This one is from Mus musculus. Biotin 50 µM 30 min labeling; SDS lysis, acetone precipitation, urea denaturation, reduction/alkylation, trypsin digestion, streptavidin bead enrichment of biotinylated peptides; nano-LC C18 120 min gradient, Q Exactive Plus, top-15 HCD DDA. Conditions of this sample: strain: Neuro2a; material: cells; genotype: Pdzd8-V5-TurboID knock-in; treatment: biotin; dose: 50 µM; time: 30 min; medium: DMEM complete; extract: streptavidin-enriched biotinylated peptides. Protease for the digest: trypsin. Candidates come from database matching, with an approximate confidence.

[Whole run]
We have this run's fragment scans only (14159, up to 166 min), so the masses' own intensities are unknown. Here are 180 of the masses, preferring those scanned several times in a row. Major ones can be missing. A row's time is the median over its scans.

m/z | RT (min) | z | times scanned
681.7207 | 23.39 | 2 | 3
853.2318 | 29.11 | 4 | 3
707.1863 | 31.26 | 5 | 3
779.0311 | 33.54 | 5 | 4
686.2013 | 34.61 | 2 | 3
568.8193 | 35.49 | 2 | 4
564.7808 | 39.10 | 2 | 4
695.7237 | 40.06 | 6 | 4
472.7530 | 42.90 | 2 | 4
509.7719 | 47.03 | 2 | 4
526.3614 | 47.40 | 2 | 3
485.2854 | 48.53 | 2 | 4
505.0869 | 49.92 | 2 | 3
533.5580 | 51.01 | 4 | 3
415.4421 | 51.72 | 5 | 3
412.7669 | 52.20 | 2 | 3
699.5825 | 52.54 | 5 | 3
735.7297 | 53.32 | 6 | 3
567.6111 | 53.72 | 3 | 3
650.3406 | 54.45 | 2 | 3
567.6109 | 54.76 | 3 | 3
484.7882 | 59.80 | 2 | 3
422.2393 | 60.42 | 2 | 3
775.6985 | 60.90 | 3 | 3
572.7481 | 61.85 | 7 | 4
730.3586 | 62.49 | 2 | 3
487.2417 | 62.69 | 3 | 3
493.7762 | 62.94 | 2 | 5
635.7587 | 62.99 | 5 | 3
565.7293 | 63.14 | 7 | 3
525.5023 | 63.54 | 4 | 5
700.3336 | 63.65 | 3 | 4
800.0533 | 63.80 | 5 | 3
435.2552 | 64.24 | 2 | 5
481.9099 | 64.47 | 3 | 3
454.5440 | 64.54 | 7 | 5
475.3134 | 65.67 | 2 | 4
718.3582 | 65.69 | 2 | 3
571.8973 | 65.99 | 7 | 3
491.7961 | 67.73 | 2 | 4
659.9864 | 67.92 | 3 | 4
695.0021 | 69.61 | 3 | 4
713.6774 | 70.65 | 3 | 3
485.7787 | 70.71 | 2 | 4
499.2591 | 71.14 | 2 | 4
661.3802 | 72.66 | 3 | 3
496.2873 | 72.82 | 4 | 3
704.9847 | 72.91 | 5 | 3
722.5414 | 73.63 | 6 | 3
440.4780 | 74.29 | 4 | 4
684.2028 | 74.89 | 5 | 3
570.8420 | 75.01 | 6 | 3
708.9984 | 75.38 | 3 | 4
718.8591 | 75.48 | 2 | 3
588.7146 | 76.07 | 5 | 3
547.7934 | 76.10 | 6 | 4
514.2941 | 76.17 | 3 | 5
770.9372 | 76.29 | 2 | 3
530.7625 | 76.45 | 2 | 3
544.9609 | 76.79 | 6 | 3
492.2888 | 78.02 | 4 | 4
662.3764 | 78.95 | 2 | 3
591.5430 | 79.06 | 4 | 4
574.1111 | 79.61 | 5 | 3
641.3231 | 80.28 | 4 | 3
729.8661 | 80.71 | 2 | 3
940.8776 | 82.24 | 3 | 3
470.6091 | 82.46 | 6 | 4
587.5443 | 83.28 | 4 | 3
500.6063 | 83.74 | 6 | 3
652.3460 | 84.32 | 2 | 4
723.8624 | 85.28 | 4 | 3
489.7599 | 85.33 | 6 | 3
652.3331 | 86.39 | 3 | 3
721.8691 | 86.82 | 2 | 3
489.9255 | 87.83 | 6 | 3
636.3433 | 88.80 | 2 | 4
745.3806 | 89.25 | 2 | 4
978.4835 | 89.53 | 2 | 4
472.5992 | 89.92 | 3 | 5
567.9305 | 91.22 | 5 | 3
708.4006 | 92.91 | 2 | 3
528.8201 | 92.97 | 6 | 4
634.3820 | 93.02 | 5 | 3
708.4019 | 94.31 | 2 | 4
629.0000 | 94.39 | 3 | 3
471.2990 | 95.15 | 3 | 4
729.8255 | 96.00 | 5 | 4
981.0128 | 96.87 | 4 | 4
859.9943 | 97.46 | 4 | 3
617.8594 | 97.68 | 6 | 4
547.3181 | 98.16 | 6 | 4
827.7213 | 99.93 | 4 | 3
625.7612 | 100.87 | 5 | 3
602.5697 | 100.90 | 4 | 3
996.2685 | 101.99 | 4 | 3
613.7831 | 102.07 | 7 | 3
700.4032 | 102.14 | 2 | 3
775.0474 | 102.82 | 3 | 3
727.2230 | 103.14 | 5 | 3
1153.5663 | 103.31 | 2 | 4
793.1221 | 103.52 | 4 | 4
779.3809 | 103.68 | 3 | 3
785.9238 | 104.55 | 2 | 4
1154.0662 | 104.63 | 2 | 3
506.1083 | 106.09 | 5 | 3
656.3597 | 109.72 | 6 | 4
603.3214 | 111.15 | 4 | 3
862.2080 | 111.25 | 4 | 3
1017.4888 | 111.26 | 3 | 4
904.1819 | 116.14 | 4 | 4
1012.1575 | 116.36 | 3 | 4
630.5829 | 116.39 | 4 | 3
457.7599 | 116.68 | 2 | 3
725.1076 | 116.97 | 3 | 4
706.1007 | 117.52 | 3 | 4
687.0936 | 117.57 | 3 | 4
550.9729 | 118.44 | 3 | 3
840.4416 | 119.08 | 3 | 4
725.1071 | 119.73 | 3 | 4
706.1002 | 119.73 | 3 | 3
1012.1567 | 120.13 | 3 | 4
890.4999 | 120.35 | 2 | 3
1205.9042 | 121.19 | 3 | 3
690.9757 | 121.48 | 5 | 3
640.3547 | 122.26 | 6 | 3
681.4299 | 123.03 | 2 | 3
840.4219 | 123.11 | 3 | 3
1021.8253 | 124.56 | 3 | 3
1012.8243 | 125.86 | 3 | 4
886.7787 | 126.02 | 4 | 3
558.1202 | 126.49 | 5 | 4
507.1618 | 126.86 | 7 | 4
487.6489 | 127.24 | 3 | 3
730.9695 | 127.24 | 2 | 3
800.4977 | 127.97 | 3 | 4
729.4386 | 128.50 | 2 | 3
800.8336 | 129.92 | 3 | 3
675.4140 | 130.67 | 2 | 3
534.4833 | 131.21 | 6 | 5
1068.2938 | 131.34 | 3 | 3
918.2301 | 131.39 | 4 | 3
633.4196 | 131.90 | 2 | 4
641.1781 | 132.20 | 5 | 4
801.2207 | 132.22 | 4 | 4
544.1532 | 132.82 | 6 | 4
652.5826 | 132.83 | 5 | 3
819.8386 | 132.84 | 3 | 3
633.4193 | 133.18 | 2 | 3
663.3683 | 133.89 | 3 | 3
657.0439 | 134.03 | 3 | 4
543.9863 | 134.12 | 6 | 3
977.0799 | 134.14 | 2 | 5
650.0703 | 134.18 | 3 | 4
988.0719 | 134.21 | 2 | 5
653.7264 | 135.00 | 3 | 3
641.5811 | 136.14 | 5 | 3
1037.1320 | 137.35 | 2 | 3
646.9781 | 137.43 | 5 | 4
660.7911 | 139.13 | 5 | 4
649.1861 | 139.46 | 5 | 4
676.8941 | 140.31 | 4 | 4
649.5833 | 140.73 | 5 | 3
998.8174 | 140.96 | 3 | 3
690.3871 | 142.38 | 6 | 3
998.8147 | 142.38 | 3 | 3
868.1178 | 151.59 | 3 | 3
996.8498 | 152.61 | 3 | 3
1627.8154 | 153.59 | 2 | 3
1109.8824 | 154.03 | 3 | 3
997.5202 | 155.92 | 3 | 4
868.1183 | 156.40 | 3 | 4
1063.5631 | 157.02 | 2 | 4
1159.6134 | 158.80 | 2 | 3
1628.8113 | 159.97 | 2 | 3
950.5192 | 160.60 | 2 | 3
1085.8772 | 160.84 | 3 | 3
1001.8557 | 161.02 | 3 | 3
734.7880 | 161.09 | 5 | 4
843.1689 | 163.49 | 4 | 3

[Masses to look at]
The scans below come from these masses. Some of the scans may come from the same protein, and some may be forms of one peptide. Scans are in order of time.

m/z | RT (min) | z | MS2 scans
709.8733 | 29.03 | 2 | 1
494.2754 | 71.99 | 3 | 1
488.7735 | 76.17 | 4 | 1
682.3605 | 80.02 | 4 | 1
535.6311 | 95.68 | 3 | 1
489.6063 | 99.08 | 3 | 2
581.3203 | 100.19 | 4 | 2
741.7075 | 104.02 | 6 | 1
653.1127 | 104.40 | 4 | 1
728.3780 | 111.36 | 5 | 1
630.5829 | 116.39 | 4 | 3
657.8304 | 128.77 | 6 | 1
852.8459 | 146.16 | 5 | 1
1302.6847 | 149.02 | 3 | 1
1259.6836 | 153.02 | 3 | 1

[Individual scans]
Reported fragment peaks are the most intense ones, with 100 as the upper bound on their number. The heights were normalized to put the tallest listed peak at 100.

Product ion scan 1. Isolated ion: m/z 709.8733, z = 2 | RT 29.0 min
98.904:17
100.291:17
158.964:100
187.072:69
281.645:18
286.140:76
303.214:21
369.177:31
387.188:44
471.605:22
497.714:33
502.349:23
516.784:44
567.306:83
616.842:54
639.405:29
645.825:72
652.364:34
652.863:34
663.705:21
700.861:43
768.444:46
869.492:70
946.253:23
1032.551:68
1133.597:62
Assignments: 303.21 [y2 +RK]; 502.35 [y4 +AK]; 639.41 [y5 +H]; 768.44 [y6 +E]; 869.49 [y7 +T]; 1032.55 [y8 +Y]; 516.78 [y8 2+]; 1133.60 [y9 +T]; 567.31 [y9 2+]; 616.84 [y10 2+ +V]; 652.36 [y11 2+ +A]; 187.07 [b2 +DA]; 286.14 [b3 +V]; 387.19 [b4 +T]; 369.18 [b4-H2O]; 700.86 [prec-H2O 2+]; 652.86 [y11 2+ isotope]
Peptide matches:
- DAVTYTEHAKRK, probability 99%
Source protein: Histone H4 (H4c1, P62806)

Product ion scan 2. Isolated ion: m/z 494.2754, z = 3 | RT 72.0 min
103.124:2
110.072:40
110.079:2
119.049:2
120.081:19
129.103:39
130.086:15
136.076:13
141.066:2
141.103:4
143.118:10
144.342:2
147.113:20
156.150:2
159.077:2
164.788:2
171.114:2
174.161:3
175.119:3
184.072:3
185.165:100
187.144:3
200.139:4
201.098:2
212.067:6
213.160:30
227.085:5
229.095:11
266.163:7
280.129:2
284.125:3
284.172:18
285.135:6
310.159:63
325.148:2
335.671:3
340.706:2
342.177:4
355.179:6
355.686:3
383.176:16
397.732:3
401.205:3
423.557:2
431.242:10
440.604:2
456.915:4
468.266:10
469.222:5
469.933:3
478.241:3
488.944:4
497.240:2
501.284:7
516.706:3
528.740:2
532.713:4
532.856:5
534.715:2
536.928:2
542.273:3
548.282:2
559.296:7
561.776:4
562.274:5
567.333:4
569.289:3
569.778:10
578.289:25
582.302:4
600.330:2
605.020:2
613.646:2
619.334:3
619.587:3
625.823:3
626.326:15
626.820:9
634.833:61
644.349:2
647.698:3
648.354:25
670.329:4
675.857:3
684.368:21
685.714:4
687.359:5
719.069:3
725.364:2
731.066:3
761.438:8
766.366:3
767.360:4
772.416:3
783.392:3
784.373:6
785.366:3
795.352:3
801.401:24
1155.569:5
Assignments: 147.11 [y1 +K]; 1155.57 [y10]; 578.29 [y10 2+]; 634.83 [y11 2+ +I]; 423.56 [y11 3+]; 213.16 [b2 +VL]; 129.10 [y1-H2O]; 130.09 [y1-NH3]; 569.29 [y10-H2O 2+]; 569.78 [y10-NH3 2+]; 625.82 [y11-H2O 2+]; 185.17 [a2]; 497.24 [internal FSVY]; 120.08 [F immonium]; 136.08 [Y immonium]
Peptide matches:
- VLIQPEAFSVYSK, probability 60%
- something unlisted, probability 40%
Source protein: Protein PML (Pml, Q60953), if the peptide is right

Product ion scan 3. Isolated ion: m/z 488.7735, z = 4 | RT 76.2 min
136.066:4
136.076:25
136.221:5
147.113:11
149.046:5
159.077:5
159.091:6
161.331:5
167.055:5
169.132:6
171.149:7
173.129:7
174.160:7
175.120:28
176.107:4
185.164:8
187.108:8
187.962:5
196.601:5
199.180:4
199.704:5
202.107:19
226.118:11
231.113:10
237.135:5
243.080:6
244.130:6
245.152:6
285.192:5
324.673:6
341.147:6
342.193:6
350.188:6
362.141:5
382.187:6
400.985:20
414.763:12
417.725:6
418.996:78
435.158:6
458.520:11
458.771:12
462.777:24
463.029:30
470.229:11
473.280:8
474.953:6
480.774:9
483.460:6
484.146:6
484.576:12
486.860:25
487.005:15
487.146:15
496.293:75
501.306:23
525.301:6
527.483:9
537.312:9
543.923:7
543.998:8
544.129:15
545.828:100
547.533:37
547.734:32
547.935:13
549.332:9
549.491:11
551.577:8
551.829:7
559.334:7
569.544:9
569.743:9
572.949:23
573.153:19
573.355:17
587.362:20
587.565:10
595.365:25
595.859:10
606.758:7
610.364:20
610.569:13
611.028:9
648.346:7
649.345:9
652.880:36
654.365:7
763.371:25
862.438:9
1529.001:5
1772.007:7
Assignments: 175.12 [y1 +R]; 414.76 [y7 2+]; 496.29 [y8 2+ +Y]; 545.83 [y9 2+ +V]; 595.37 [y10 2+ +V]; 652.88 [y11 2+ +D]; 501.31 [b5]; 648.35 [b6 +M[+15.9949]]; 324.67 [b6 2+]; 763.37 [b7 +D]; 382.19 [b7 2+]; 862.44 [b8 +V]; 342.19 [y3-H2O]; 537.31 [y9-NH3 2+]; 362.14 [internal M[+15.9949]DV]; 435.16 [internal TAM[+15.9949]D]; 136.08 [Y immonium]
Peptide matches:
- KTVTAM[+15.9949]DVVYALKRQGR, probability 90%
Source protein: Histone H4 (H4c1, P62806)

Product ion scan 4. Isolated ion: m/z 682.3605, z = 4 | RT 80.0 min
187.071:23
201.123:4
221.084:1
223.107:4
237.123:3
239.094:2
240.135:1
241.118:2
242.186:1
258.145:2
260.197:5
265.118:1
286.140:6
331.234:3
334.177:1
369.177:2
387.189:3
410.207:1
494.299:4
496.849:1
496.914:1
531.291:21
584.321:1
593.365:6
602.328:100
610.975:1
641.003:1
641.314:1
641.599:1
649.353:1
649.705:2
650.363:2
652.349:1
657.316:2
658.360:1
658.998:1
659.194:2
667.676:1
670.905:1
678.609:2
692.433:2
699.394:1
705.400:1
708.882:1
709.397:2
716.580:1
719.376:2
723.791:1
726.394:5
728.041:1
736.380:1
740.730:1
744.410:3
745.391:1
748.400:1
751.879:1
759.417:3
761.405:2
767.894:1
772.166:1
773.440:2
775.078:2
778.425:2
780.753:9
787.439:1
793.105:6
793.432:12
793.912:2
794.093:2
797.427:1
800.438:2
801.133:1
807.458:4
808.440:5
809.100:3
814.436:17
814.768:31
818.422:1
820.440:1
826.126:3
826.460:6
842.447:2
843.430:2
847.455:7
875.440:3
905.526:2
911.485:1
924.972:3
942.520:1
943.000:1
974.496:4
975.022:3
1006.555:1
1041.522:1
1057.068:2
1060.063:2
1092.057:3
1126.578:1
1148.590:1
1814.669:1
Compared with scan 1, the neutral mass is about 1307.68 Da heavier. Recurring here: that scan's b2, b3 and b4.
Assignments: 260.20 [y2 +LK]; 331.23 [y3 +A]; 494.30 [y4 +Y]; 593.37 [y5 +V]; 692.43 [y6 +V]; 807.46 [y7 +D]; 1126.58 [y10 +TAM[+15.9949]]; 905.53 [y16 2+]; 649.71 [y17 3+ +H]; 726.39 [y19 3+ +TE]; 780.75 [y20 3+ +Y]; 814.44 [y21 3+ +T]; 847.46 [y22 3+ +V]; 187.07 [b2 +DA]; 286.14 [b3 +V]; 387.19 [b4 +T]; 242.19 [y2-H2O]; 719.38 [y13-NH3 2+]; 797.43 [y14-NH3 2+]; 369.18 [b4-H2O]; 842.45 [b15-H2O 2+]; 258.15 [a3]; 334.18 [internal VYA]; 814.77 [y21 3+ isotope]
Peptide matches:
- DAVTYTEHAKRKTVTAM[+15.9949]DVVYALK, probability 99%
Source protein: Histone H4 (H4c1, P62806)

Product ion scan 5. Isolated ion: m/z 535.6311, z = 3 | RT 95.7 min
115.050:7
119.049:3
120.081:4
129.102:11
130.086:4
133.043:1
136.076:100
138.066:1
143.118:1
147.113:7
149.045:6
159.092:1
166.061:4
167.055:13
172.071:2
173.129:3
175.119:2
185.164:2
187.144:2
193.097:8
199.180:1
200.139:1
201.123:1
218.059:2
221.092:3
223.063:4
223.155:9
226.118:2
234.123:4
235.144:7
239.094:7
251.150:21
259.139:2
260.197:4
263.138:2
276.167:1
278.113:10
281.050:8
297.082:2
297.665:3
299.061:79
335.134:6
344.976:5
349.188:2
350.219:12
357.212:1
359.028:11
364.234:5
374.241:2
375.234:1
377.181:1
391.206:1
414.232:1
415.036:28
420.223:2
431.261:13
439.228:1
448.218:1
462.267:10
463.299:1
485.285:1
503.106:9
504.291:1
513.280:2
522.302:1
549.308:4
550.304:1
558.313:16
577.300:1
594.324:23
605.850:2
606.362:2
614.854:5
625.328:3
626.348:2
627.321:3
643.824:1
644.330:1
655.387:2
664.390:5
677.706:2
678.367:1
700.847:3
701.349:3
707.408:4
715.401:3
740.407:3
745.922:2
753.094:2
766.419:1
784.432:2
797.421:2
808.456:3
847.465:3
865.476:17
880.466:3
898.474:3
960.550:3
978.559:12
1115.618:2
Assignments: 147.11 [y1 +K]; 260.20 [y2 +L]; 374.24 [y3 +N]; 431.26 [y4 +G]; 594.32 [y5 +Y]; 297.67 [y5 2+]; 707.41 [y6 +I]; 808.46 [y7 +T]; 865.48 [y8 +G]; 978.56 [y9 +I]; 1115.62 [y10 +H]; 558.31 [y10 2+]; 614.85 [y11 2+ +L]; 664.39 [y12 2+ +V]; 745.92 [y13 2+ +Y]; 115.05 [b2 +GG]; 278.11 [b3 +Y]; 377.18 [b4 +V]; 627.32 [b6 +LH]; 740.41 [b7 +I]; 898.47 [b9 +GT]; 129.10 [y1-H2O]; 130.09 [y1-NH3]; 357.21 [y3-NH3]; 414.23 [y4-NH3]; 577.30 [y5-NH3]; 847.47 [y8-H2O]; 960.55 [y9-H2O]; 549.31 [y10-H2O 2+]; 605.85 [y11-H2O 2+]; 655.39 [y12-H2O 2+]; 880.47 [b9-H2O]; 349.19 [a4]; 172.07 [internal GN]; 193.10 [internal GY-CO]; 221.09 [internal GY]; 223.16 [internal LH-CO]; 235.14 [internal YV-CO]; 251.15 [internal LH]; 263.14 [internal YV]; 335.13 [internal YGN]; 350.22 [internal VLH]; 364.23 [internal LHI]; 448.22 [internal IYGN]; 463.30 [internal VLHI]; 513.28 [internal YVLH]; 136.08 [Y immonium]
Peptide matches:
- GGYVLHIGTIYGNLK, probability 99%
Source protein: Alanine--tRNA ligase, cytoplasmic (Aars1, Q8BGQ7)

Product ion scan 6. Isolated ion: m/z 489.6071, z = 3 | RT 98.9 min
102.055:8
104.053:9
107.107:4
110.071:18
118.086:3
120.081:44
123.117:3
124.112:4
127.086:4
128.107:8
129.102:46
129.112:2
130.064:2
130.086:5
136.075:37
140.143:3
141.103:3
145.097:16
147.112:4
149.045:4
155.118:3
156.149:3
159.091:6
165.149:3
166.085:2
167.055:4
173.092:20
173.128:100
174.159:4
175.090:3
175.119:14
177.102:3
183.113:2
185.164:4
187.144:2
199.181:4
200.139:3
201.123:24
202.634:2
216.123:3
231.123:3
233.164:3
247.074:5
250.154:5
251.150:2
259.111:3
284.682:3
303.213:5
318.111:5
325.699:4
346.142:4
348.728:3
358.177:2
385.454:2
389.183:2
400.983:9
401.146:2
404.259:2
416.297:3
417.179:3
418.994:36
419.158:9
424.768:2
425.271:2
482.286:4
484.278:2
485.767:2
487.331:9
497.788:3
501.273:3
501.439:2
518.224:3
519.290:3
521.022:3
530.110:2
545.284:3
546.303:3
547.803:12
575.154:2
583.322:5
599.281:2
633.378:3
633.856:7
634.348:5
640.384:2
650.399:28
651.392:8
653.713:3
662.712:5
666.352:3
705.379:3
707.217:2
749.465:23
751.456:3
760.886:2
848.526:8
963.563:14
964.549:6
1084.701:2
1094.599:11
Assignments: 175.12 [y1 +R]; 303.21 [y2 +K]; 416.30 [y3 +L]; 487.33 [y4 +A]; 650.40 [y5 +Y]; 325.70 [y5 2+]; 749.47 [y6 +V]; 848.53 [y7 +V]; 424.77 [y7 2+]; 963.56 [y8 +D]; 482.29 [y8 2+]; 1094.60 [y9 +M]; 547.80 [y9 2+]; 583.32 [y10 2+ +A]; 633.86 [y11 2+ +T]; 201.12 [b2 +TV]; 200.14 [y3-NH3 2+]; 633.38 [y5-NH3]; 183.11 [b2-H2O]; 173.13 [a2]; 145.10 [internal TA-CO]; 173.09 [internal TA]; 247.07 [internal MD]; 318.11 [internal AMD]; 346.14 [internal MDV]; 417.18 [internal AMDV]; 419.16 [internal TAMD]; 104.05 [M immonium]; 129.11 [R immonium]; 136.08 [Y immonium]; 425.27 [y7 2+ isotope]
Peptide matches:
- TVTAMDVVYALKR, probability 99%
Source protein: Histone H4 (H4c1, P62806)

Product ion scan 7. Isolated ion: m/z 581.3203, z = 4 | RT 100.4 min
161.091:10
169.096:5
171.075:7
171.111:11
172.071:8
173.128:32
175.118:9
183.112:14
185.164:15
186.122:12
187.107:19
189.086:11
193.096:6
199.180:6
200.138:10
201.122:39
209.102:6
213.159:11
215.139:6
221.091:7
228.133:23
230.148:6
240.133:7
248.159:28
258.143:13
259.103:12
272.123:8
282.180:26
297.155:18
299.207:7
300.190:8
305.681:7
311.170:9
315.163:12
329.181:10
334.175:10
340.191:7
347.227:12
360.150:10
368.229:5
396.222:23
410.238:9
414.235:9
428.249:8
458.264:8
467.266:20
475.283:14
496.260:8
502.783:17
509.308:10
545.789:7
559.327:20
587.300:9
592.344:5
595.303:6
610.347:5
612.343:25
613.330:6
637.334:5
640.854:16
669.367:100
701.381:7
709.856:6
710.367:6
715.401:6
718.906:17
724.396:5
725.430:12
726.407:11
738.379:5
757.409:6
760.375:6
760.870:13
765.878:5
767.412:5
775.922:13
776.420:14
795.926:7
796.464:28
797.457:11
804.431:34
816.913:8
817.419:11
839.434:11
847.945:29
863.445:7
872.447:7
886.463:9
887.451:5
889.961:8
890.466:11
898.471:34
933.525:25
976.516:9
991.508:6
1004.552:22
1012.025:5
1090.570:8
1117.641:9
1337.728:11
Assignments: 248.16 [y2 +TK]; 347.23 [y3 +V]; 475.28 [y4 +Q]; 612.34 [y5 +H]; 725.43 [y6 +I]; 796.46 [y7 +A]; 933.53 [y8 +H]; 467.27 [y8 2+]; 1004.55 [y9 +A]; 502.78 [y9 2+]; 1117.64 [y10 +L]; 559.33 [y10 2+]; 640.85 [y11 2+ +Y]; 1337.73 [y12 +G]; 669.37 [y12 2+]; 718.91 [y13 2+ +V]; 775.92 [y14 2+ +N]; 804.43 [y15 2+ +G]; 847.95 [y16 2+ +S]; 898.47 [y17 2+ +T]; 976.52 [y19 2+ +GV]; 1012.03 [y20 2+ +A]; 201.12 [b2 +IS]; 300.19 [b3 +V]; 428.25 [b5 +AG]; 715.40 [b8 +VTS]; 886.46 [b10 +GN]; 230.15 [y2-H2O]; 458.26 [y4-NH3]; 767.41 [y14-NH3 2+]; 795.93 [y15-NH3 2+]; 839.43 [y16-NH3 2+]; 889.96 [y17-NH3 2+]; 183.11 [b2-H2O]; 282.18 [b3-H2O]; 410.24 [b5-H2O]; 509.31 [b6-H2O]; 610.35 [b7-H2O]; 173.13 [a2]; 161.09 [internal TS-CO]; 169.10 [internal SV-H2O]; 171.08 [internal TS-H2O]; 171.11 [internal VA]; 172.07 [internal GN]; 187.11 [internal SV]; 189.09 [internal TS]; 193.10 [internal GY-CO]; 200.14 [internal QV-CO]; 209.10 [internal AH]; 221.09 [internal GY]; 228.13 [internal QV]; 240.13 [internal SVA-H2O]; 258.14 [internal SVA]; 259.10 [internal SGN]; 311.17 [internal QVT-H2O]; 315.16 [internal SVAG]; 329.18 [internal QVT]; 334.18 [internal GYL]; 360.15 [internal TSGN]; 776.42 [y14 2+ isotope]; 890.47 [y17-NH3 2+ isotope]
Peptide matches:
- ISVAGVTSGNVGYLAHAIHQVTK, probability 99%
Source protein: Aspartate aminotransferase, mitochondrial (Got2, P05202)

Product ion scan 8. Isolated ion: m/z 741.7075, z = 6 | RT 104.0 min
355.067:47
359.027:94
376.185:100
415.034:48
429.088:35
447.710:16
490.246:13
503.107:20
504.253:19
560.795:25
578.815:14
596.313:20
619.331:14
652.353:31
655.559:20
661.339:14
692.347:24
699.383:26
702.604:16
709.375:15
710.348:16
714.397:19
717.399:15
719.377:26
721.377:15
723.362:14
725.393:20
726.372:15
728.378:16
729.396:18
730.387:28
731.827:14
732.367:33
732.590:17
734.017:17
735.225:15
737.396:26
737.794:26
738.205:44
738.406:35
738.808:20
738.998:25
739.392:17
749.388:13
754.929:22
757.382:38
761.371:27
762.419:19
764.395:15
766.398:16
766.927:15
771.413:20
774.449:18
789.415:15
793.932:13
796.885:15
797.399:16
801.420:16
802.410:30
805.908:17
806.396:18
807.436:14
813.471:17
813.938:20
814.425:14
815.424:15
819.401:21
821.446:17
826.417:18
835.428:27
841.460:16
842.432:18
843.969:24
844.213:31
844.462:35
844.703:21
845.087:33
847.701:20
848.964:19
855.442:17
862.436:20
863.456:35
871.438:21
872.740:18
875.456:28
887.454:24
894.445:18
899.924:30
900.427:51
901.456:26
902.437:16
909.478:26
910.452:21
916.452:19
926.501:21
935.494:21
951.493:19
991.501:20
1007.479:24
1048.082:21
Assignments: 757.38 [y6]; 578.82 [y10 2+]; 652.35 [y11 2+ +F]; 732.37 [y12 2+ +C[+57.0215]]; 805.91 [y13 2+ +F]; 871.44 [y14 2+ +M]; 899.92 [y15 2+ +G]; 692.35 [b18 3+]; 901.46 [b24 3+]; 723.36 [y12-H2O 2+]; 796.89 [y13-H2O 2+]; 797.40 [y13-NH3 2+]; 738.41 [b7-H2O]; 739.39 [b7-NH3]; 900.43 [y15 2+ isotope]
Peptide matches:
- TQLVSNLKKEGSSHNWQHITDQIGMFC[+57.0215]FTGLKPEQVER at M+2, probability 45%
- TQLVSNLKKEGSSHN[+0.9840]WQHITDQIGMFC[+57.0215]FTGLKPEQVER at M+1, probability 5%
- something unlisted, probability 50%
Source protein: Aspartate aminotransferase, mitochondrial (Got2, P05202), if the peptide is right

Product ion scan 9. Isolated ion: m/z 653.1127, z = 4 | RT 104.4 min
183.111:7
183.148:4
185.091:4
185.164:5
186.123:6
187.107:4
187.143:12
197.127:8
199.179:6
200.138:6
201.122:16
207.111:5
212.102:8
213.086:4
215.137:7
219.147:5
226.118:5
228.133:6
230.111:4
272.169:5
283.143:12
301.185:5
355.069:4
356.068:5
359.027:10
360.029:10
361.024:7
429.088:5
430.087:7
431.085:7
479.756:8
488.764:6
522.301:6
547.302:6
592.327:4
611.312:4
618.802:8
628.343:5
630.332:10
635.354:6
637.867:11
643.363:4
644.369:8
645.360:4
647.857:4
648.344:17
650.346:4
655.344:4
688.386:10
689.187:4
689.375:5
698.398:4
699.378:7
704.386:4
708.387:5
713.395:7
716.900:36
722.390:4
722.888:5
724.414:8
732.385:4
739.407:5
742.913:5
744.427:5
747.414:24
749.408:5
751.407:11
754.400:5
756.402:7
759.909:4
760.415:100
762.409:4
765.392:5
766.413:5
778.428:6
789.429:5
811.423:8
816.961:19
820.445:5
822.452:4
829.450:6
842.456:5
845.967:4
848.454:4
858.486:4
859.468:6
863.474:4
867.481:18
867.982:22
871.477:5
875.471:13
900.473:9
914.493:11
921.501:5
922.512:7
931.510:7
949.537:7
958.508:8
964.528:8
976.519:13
Assignments: 778.43 [y7]; 637.87 [y12 2+]; 688.39 [y13 2+ +T]; 716.90 [y14 2+ +G]; 760.42 [y15 2+ +S]; 816.96 [y16 2+ +I]; 867.48 [y17 2+ +T]; 931.51 [y18 2+ +Q]; 547.30 [b5]; 648.34 [b6 +T]; 747.41 [b7 +V]; 875.47 [b8 +Q]; 976.52 [b9 +T]; 488.76 [b9 2+]; 859.47 [y8-H2O]; 708.39 [y14-NH3 2+]; 751.41 [y15-H2O 2+]; 858.49 [y17-H2O 2+]; 922.51 [y18-H2O 2+]; 630.33 [b6-H2O]; 958.51 [b9-H2O]; 479.76 [b9-H2O 2+]; 722.89 [b15-H2O 2+]; 183.11 [internal VT-H2O]; 187.14 [internal TI-CO]; 197.13 [internal TI-H2O]; 200.14 [internal VQ-CO]; 201.12 [internal VT]; 212.10 [internal QT-H2O]; 215.14 [internal TI]; 228.13 [internal VQ]; 230.11 [internal QT]; 867.98 [y17 2+ isotope]
Peptide matches:
- SGRFVTVQTISGTGALRVGASFLQR at M+1, probability 90%
Source protein: Aspartate aminotransferase, mitochondrial (Got2, P05202)

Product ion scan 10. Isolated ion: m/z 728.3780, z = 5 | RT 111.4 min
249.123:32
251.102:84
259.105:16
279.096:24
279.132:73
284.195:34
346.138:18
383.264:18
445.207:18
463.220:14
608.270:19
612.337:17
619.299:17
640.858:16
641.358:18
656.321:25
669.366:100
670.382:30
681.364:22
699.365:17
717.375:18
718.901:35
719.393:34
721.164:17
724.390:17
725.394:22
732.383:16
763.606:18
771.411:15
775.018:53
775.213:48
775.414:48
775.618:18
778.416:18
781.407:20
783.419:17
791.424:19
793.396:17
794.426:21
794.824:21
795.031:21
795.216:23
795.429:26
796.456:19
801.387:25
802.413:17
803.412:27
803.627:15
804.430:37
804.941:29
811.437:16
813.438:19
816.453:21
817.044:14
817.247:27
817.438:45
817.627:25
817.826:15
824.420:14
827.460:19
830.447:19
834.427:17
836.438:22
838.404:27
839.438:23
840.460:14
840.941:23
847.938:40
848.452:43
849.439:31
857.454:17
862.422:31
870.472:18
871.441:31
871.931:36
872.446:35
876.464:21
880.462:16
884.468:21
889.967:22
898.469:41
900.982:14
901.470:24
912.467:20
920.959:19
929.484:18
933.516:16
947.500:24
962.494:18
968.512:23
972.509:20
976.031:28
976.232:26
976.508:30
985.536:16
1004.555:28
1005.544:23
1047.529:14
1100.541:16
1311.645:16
Assignments: 612.34 [y5]; 796.46 [y7 +AI]; 933.52 [y8 +H]; 1004.56 [y9 +A]; 640.86 [y11 2+ +YL]; 669.37 [y12 2+ +G]; 718.90 [y13 2+ +V]; 804.43 [y15 2+ +GN]; 847.94 [y16 2+ +S]; 898.47 [y17 2+ +T]; 976.51 [y19 2+ +GV]; 463.22 [b4]; 871.44 [b16 2+]; 920.96 [b17 2+ +V]; 1100.54 [b21 2+]; 795.43 [y15-H2O 2+]; 839.44 [y16-NH3 2+]; 889.97 [y17-NH3 2+]; 259.11 [b2-H2O]; 346.14 [b3-H2O]; 445.21 [b4-H2O]; 608.27 [b5-H2O]; 862.42 [b16-H2O 2+]; 912.47 [b17-NH3 2+]; 962.49 [b18-H2O 2+]; 249.12 [a2]; 724.39 [prec-H2O 5+]; 641.36 [y11 2+ isotope]
Peptide matches:
- EFSVYMTKDGRISVAGVTSGNVGYLAHAIHQVTK at M+2, probability 90%
Source protein: Aspartate aminotransferase, mitochondrial (Got2, P05202)

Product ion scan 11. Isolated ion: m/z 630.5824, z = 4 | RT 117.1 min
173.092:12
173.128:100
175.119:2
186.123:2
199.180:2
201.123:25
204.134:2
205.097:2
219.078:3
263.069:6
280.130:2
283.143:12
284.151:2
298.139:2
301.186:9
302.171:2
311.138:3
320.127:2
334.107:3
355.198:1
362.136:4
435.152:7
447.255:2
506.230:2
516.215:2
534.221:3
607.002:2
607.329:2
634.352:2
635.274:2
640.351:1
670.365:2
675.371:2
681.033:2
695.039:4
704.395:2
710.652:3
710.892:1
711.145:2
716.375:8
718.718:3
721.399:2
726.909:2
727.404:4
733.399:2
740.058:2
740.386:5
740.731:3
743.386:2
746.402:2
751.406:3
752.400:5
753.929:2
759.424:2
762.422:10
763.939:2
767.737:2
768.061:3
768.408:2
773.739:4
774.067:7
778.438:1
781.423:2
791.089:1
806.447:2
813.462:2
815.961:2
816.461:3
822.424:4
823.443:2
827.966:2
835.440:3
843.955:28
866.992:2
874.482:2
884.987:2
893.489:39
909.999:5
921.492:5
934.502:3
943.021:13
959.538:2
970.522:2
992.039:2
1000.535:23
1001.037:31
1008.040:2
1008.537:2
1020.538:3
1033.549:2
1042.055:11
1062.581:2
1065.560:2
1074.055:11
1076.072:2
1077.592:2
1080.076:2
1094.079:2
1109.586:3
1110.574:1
Against scan 6, the neutral mass is about 1052.50 Da heavier. The peaks in common include that scan's b2. Moved by the same mass, divided by the ion's charge: that scan's y9 2+ to 1074.06 (y19 2+ here), y10 2+ to 1109.59 (y20 2+ here).
Assignments: 280.13 [y3 +FGG]; 670.37 [y12 2+]; 447.26 [y12 3+]; 726.91 [y13 2+ +L]; 762.42 [y14 2+ +A]; 843.96 [y15 2+ +Y]; 893.49 [y16 2+ +V]; 943.02 [y17 2+ +V]; 1000.54 [y18 2+ +D]; 1074.06 [y19 2+ +M[+15.9949]]; 716.38 [y19 3+]; 1109.59 [y20 2+ +A]; 740.06 [y20 3+]; 773.74 [y21 3+ +T]; 201.12 [b2 +TV]; 302.17 [b3 +T]; 635.27 [b6 +AM[+15.9949]D]; 835.44 [y15-NH3 2+]; 884.99 [y16-NH3 2+]; 934.50 [y17-NH3 2+]; 992.04 [y18-NH3 2+]; 1042.06 [y19-CH4SO 2+]; 1065.56 [y19-NH3 2+]; 355.20 [b4-H2O]; 173.13 [a2]; 173.09 [internal TA]; 205.10 [internal GF]; 219.08 [internal AM[+15.9949]]; 263.07 [internal M[+15.9949]D]; 320.13 [internal TAM[+15.9949]]; 334.11 [internal AM[+15.9949]D]; 362.14 [internal M[+15.9949]DV]; 435.15 [internal TAM[+15.9949]D]; 727.40 [y13 2+ isotope]; 740.39 [y20 3+ isotope]; 774.07 [y21 3+ isotope]; 1001.04 [y18 2+ isotope]
Peptide matches:
- TVTAM[+15.9949]DVVYALKRQGRTLYGFGG, probability 99%
Source protein: Histone H4 (H4c1, P62806)

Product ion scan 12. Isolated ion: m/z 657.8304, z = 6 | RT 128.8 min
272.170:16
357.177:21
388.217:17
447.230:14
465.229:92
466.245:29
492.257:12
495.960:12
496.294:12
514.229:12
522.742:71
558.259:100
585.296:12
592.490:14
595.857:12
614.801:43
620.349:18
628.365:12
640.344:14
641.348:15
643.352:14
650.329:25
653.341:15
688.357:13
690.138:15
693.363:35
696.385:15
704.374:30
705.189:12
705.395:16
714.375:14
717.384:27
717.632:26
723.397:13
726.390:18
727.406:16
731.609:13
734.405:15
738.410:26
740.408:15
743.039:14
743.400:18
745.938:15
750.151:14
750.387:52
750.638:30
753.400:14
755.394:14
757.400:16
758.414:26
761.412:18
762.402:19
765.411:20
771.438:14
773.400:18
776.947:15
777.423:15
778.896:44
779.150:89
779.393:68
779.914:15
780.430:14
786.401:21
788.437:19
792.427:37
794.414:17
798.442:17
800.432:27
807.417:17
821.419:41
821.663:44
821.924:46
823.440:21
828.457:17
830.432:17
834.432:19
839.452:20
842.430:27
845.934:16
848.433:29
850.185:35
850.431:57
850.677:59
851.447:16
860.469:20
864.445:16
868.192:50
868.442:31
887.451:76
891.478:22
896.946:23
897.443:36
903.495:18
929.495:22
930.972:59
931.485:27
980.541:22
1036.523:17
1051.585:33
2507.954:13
Assignments: 447.23 [y4]; 465.23 [y9 2+]; 522.74 [y10 2+ +D]; 558.26 [y11 2+ +A]; 614.80 [y12 2+ +L]; 650.33 [y13 2+ +A]; 750.39 [y15 2+ +TV]; 693.36 [y20 3+]; 755.39 [y22 3+ +AD]; 357.18 [b4]; 514.23 [y10-NH3 2+]; 848.43 [y17-H2O 2+]
Peptide matches:
- VGAEDADGIDMAYRVLADHARTITVALADGGRPDNTGR at M+2, probability 90%
Source protein: Alanine--tRNA ligase, cytoplasmic (Aars1, Q8BGQ7)

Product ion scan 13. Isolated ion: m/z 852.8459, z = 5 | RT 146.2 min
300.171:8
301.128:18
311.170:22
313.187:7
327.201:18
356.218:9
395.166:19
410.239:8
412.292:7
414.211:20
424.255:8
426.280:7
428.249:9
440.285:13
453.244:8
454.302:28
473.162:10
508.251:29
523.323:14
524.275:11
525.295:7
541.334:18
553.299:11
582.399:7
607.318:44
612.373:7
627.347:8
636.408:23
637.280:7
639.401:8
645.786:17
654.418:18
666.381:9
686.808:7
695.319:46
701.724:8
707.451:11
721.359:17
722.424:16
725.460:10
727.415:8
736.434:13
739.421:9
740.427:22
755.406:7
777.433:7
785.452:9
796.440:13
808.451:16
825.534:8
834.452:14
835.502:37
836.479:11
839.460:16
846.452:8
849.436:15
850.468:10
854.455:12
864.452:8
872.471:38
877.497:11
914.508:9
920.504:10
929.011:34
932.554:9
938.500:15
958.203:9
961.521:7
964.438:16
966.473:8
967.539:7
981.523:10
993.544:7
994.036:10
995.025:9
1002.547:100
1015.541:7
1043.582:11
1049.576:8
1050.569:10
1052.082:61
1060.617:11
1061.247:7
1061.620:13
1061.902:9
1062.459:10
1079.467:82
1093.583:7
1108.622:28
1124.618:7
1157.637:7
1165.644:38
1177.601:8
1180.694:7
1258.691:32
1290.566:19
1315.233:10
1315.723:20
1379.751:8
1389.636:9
Assignments: 454.30 [y4]; 582.40 [y5 +K]; 808.45 [y14 2+]; 872.47 [y15 2+ +Q]; 929.01 [y16 2+ +I]; 1002.55 [y17 2+ +F]; 1052.08 [y18 2+ +V]; 701.72 [y18 3+]; 1108.62 [y19 2+ +L]; 739.42 [y19 3+]; 1165.64 [y20 2+ +N]; 777.43 [y20 3+]; 1258.69 [y21 2+ +W]; 839.46 [y21 3+]; 1315.23 [y22 2+ +I]; 1379.75 [y23 2+ +E]; 1061.25 [y27 3+]; 395.17 [b4]; 508.25 [b5 +L]; 607.32 [b6 +V]; 721.36 [b7 +N]; 964.44 [b9 +QD]; 1079.47 [b10 +D]; 1290.57 [b12 +PN]; 645.79 [b12 2+]; 1389.64 [b13 +V]; 695.32 [b13 2+]; 920.50 [y16-NH3 2+]; 993.54 [y17-H2O 2+]; 994.04 [y17-NH3 2+]; 1062.46 [b10-NH3]; 637.28 [b12-NH3 2+]; 686.81 [b13-NH3 2+]; 300.17 [internal IW]; 301.13 [internal WN]; 311.17 [internal PNV]; 327.20 [internal LVN]; 356.22 [internal LEI]; 414.21 [internal IWN]; 424.26 [internal PNVL]; 473.16 [internal NQDD]; 553.30 [internal PNVLE]; 666.38 [internal PNVLEI]; 1315.72 [y22 2+ isotope]
Peptide matches:
- DAAHLVNQDDPNVLEIWNLVFIQYNRESDGVLKPLPK, probability 99%
Source protein: Alanine--tRNA ligase, cytoplasmic (Aars1, Q8BGQ7)

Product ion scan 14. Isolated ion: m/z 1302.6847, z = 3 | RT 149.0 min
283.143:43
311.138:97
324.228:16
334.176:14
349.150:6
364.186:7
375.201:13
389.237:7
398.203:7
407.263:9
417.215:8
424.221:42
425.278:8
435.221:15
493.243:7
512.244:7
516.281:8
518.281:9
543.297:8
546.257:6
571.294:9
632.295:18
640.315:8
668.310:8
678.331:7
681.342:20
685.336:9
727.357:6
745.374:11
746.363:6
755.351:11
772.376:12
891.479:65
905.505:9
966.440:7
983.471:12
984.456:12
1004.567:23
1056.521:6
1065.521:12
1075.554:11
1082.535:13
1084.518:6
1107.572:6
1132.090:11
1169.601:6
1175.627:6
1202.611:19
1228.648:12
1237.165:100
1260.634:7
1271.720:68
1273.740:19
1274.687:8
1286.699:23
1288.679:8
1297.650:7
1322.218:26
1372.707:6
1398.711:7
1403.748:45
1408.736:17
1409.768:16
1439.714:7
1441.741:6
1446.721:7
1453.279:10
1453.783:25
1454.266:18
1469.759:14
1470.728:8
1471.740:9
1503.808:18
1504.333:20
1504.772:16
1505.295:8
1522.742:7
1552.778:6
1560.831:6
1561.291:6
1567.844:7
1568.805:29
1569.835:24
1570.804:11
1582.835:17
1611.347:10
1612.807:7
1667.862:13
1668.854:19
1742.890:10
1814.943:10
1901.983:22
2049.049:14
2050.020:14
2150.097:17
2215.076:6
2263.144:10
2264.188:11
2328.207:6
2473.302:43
Assignments: 389.24 [y3 +ELK]; 518.28 [y4 +E]; 681.34 [y5 +Y]; 891.48 [y7 +PI]; 1004.57 [y8 +L]; 1271.72 [y11 +PAV]; 1568.81 [y13 +C[+57.0215]H]; 1667.86 [y14 +V]; 1814.94 [y15 +F]; 1901.98 [y16 +S]; 2049.05 [y17 +F]; 2150.10 [y18 +T]; 1075.55 [y18 2+]; 2263.14 [y19 +L]; 1132.09 [y19 2+]; 2473.30 [y21 +PI]; 1237.17 [y21 2+]; 1286.70 [y22 2+ +V]; 1322.22 [y23 2+ +A]; 1403.75 [y24 2+ +Y]; 1453.28 [y25 2+ +V]; 1503.81 [y26 2+ +T]; 1567.84 [y27 2+ +Q]; 1611.35 [y28 2+ +S]; 311.14 [b2 +YF]; 424.22 [b3 +I]; 571.29 [b4 +F]; 685.34 [b5 +N]; 772.38 [b6 +S]; 1228.65 [y21-NH3 2+]; 668.31 [b5-NH3]; 755.35 [b6-NH3]; 983.47 [b8-H2O]; 984.46 [b8-NH3]; 1082.54 [b9-H2O]; 283.14 [a2]; 543.30 [a4]; 324.23 [internal PIL]; 334.18 [internal VYA]; 349.15 [internal FNS]; 364.19 [internal TVY]; 375.20 [internal IFN]; 425.28 [internal PILT]; 435.22 [internal TVYA]; 632.30 [internal PIYEE]; 745.37 [internal PIYEEL]; 1453.78 [y25 2+ isotope]; 1668.85 [y14 isotope]
Peptide matches:
- YFIFNSQTVYAVPILTFSFVC[+57.0215]HPAVLPIYEELK, probability 99%
Source protein: Sodium-coupled neutral amino acid symporter 2 (Slc38a2, Q8CFE6)

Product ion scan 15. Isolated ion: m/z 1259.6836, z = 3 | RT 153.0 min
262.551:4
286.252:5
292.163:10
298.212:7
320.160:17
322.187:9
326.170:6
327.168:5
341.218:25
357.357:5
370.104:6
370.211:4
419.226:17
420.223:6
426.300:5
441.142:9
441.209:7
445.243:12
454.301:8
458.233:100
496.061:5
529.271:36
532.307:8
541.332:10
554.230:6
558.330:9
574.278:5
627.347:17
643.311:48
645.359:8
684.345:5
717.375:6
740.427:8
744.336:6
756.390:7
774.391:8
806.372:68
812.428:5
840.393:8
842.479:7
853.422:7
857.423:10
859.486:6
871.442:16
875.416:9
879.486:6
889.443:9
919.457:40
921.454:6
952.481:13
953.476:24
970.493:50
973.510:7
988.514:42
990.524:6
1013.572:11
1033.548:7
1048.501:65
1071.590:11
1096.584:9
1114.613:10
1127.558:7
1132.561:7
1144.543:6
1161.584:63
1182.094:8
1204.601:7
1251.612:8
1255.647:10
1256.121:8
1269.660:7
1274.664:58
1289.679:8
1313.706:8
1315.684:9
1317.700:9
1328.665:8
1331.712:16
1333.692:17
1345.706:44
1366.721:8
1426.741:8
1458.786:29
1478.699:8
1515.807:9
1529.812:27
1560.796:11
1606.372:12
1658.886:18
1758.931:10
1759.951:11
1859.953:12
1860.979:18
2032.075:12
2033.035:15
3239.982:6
Assignments: 458.23 [y4]; 529.27 [y5 +A]; 643.31 [y6 +N]; 806.37 [y7 +Y]; 919.46 [y8 +L]; 1048.50 [y9 +E]; 1161.58 [y10 +I]; 1274.66 [y11 +L]; 1345.71 [y12 +A]; 1458.79 [y13 +L]; 1529.81 [y14 +A]; 1758.93 [y16 +TQ]; 1859.95 [y17 +T]; 2032.08 [y19 +TA]; 341.22 [b3 +LLN]; 454.30 [b4 +L]; 541.33 [b5 +S]; 889.44 [b8 +C[+57.0215]ST]; 988.51 [b9 +V]; 1333.69 [b12 +PTF]; 441.21 [y4-NH3]; 1144.54 [y10-NH3]; 1328.67 [y12-NH3]; 684.35 [b6-NH3]; 871.44 [b8-H2O]; 970.49 [b9-H2O]; 1315.68 [b12-H2O]; 298.21 [internal LAL]; 445.24 [internal VPTF]; 558.33 [internal PTFVL]; 645.36 [internal PTFVLS]
Peptide matches:
- LLNLSC[+57.0215]STVPTFVLSITATTQALALIELYNAPEGR, probability 99%
Source protein: Putative adenosylhomocysteinase 3 (Ahcyl2, Q68FL4) (or a close relative)

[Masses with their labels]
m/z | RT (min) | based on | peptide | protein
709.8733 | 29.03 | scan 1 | DAVTYTEHAKRK | H4c1
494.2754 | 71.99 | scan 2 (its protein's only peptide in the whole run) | VLIQPEAFSVYSK (uncertain) | Pml, if the peptide is right (rests on one peptide)
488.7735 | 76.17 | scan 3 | KTVTAM[+15.9949]DVVYALKRQGR | H4c1
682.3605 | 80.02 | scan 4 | DAVTYTEHAKRKTVTAM[+15.9949]DVVYALK | H4c1
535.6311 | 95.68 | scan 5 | GGYVLHIGTIYGNLK | Aars1
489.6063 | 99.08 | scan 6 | TVTAMDVVYALKR | H4c1
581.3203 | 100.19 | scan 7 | ISVAGVTSGNVGYLAHAIHQVTK | Got2
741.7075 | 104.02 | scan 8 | TQLVSNLKKEGSSHNWQHITDQIGMFC[+57.0215]FTGLKPEQVER at M+2 (only a guess) | Got2, if the peptide is right
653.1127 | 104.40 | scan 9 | SGRFVTVQTISGTGALRVGASFLQR at M+1 | Got2
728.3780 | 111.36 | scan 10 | EFSVYMTKDGRISVAGVTSGNVGYLAHAIHQVTK at M+2 | Got2
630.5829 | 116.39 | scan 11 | TVTAM[+15.9949]DVVYALKRQGRTLYGFGG | H4c1
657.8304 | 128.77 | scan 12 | VGAEDADGIDMAYRVLADHARTITVALADGGRPDNTGR at M+2 | Aars1
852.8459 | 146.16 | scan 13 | DAAHLVNQDDPNVLEIWNLVFIQYNRESDGVLKPLPK | Aars1
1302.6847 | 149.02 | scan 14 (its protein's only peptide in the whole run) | YFIFNSQTVYAVPILTFSFVC[+57.0215]HPAVLPIYEELK | Slc38a2 (rests on one peptide)
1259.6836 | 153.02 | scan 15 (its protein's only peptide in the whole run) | LLNLSC[+57.0215]STVPTFVLSITATTQALALIELYNAPEGR | Ahcyl2 (or a close relative) (rests on one peptide)

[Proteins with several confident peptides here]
- Scans 1, 3, 4, 6 and 11: 5 peptides of Histone H4 (H4c1, P62806). These scans cover residues 69-103 of its 103 residues.
- Scans 5, 12 and 13: 3 peptides of Alanine--tRNA ligase, cytoplasmic (Aars1, Q8BGQ7). These scans cover residues 199-235, 283-320 and 570-584 of its 968 residues.
- Scans 7, 9 and 10: 3 peptides of Aspartate aminotransferase, mitochondrial (Got2, P05202). These scans cover residues 123-147 and 397-430 of its 430 residues. Scan 8 may belong here too.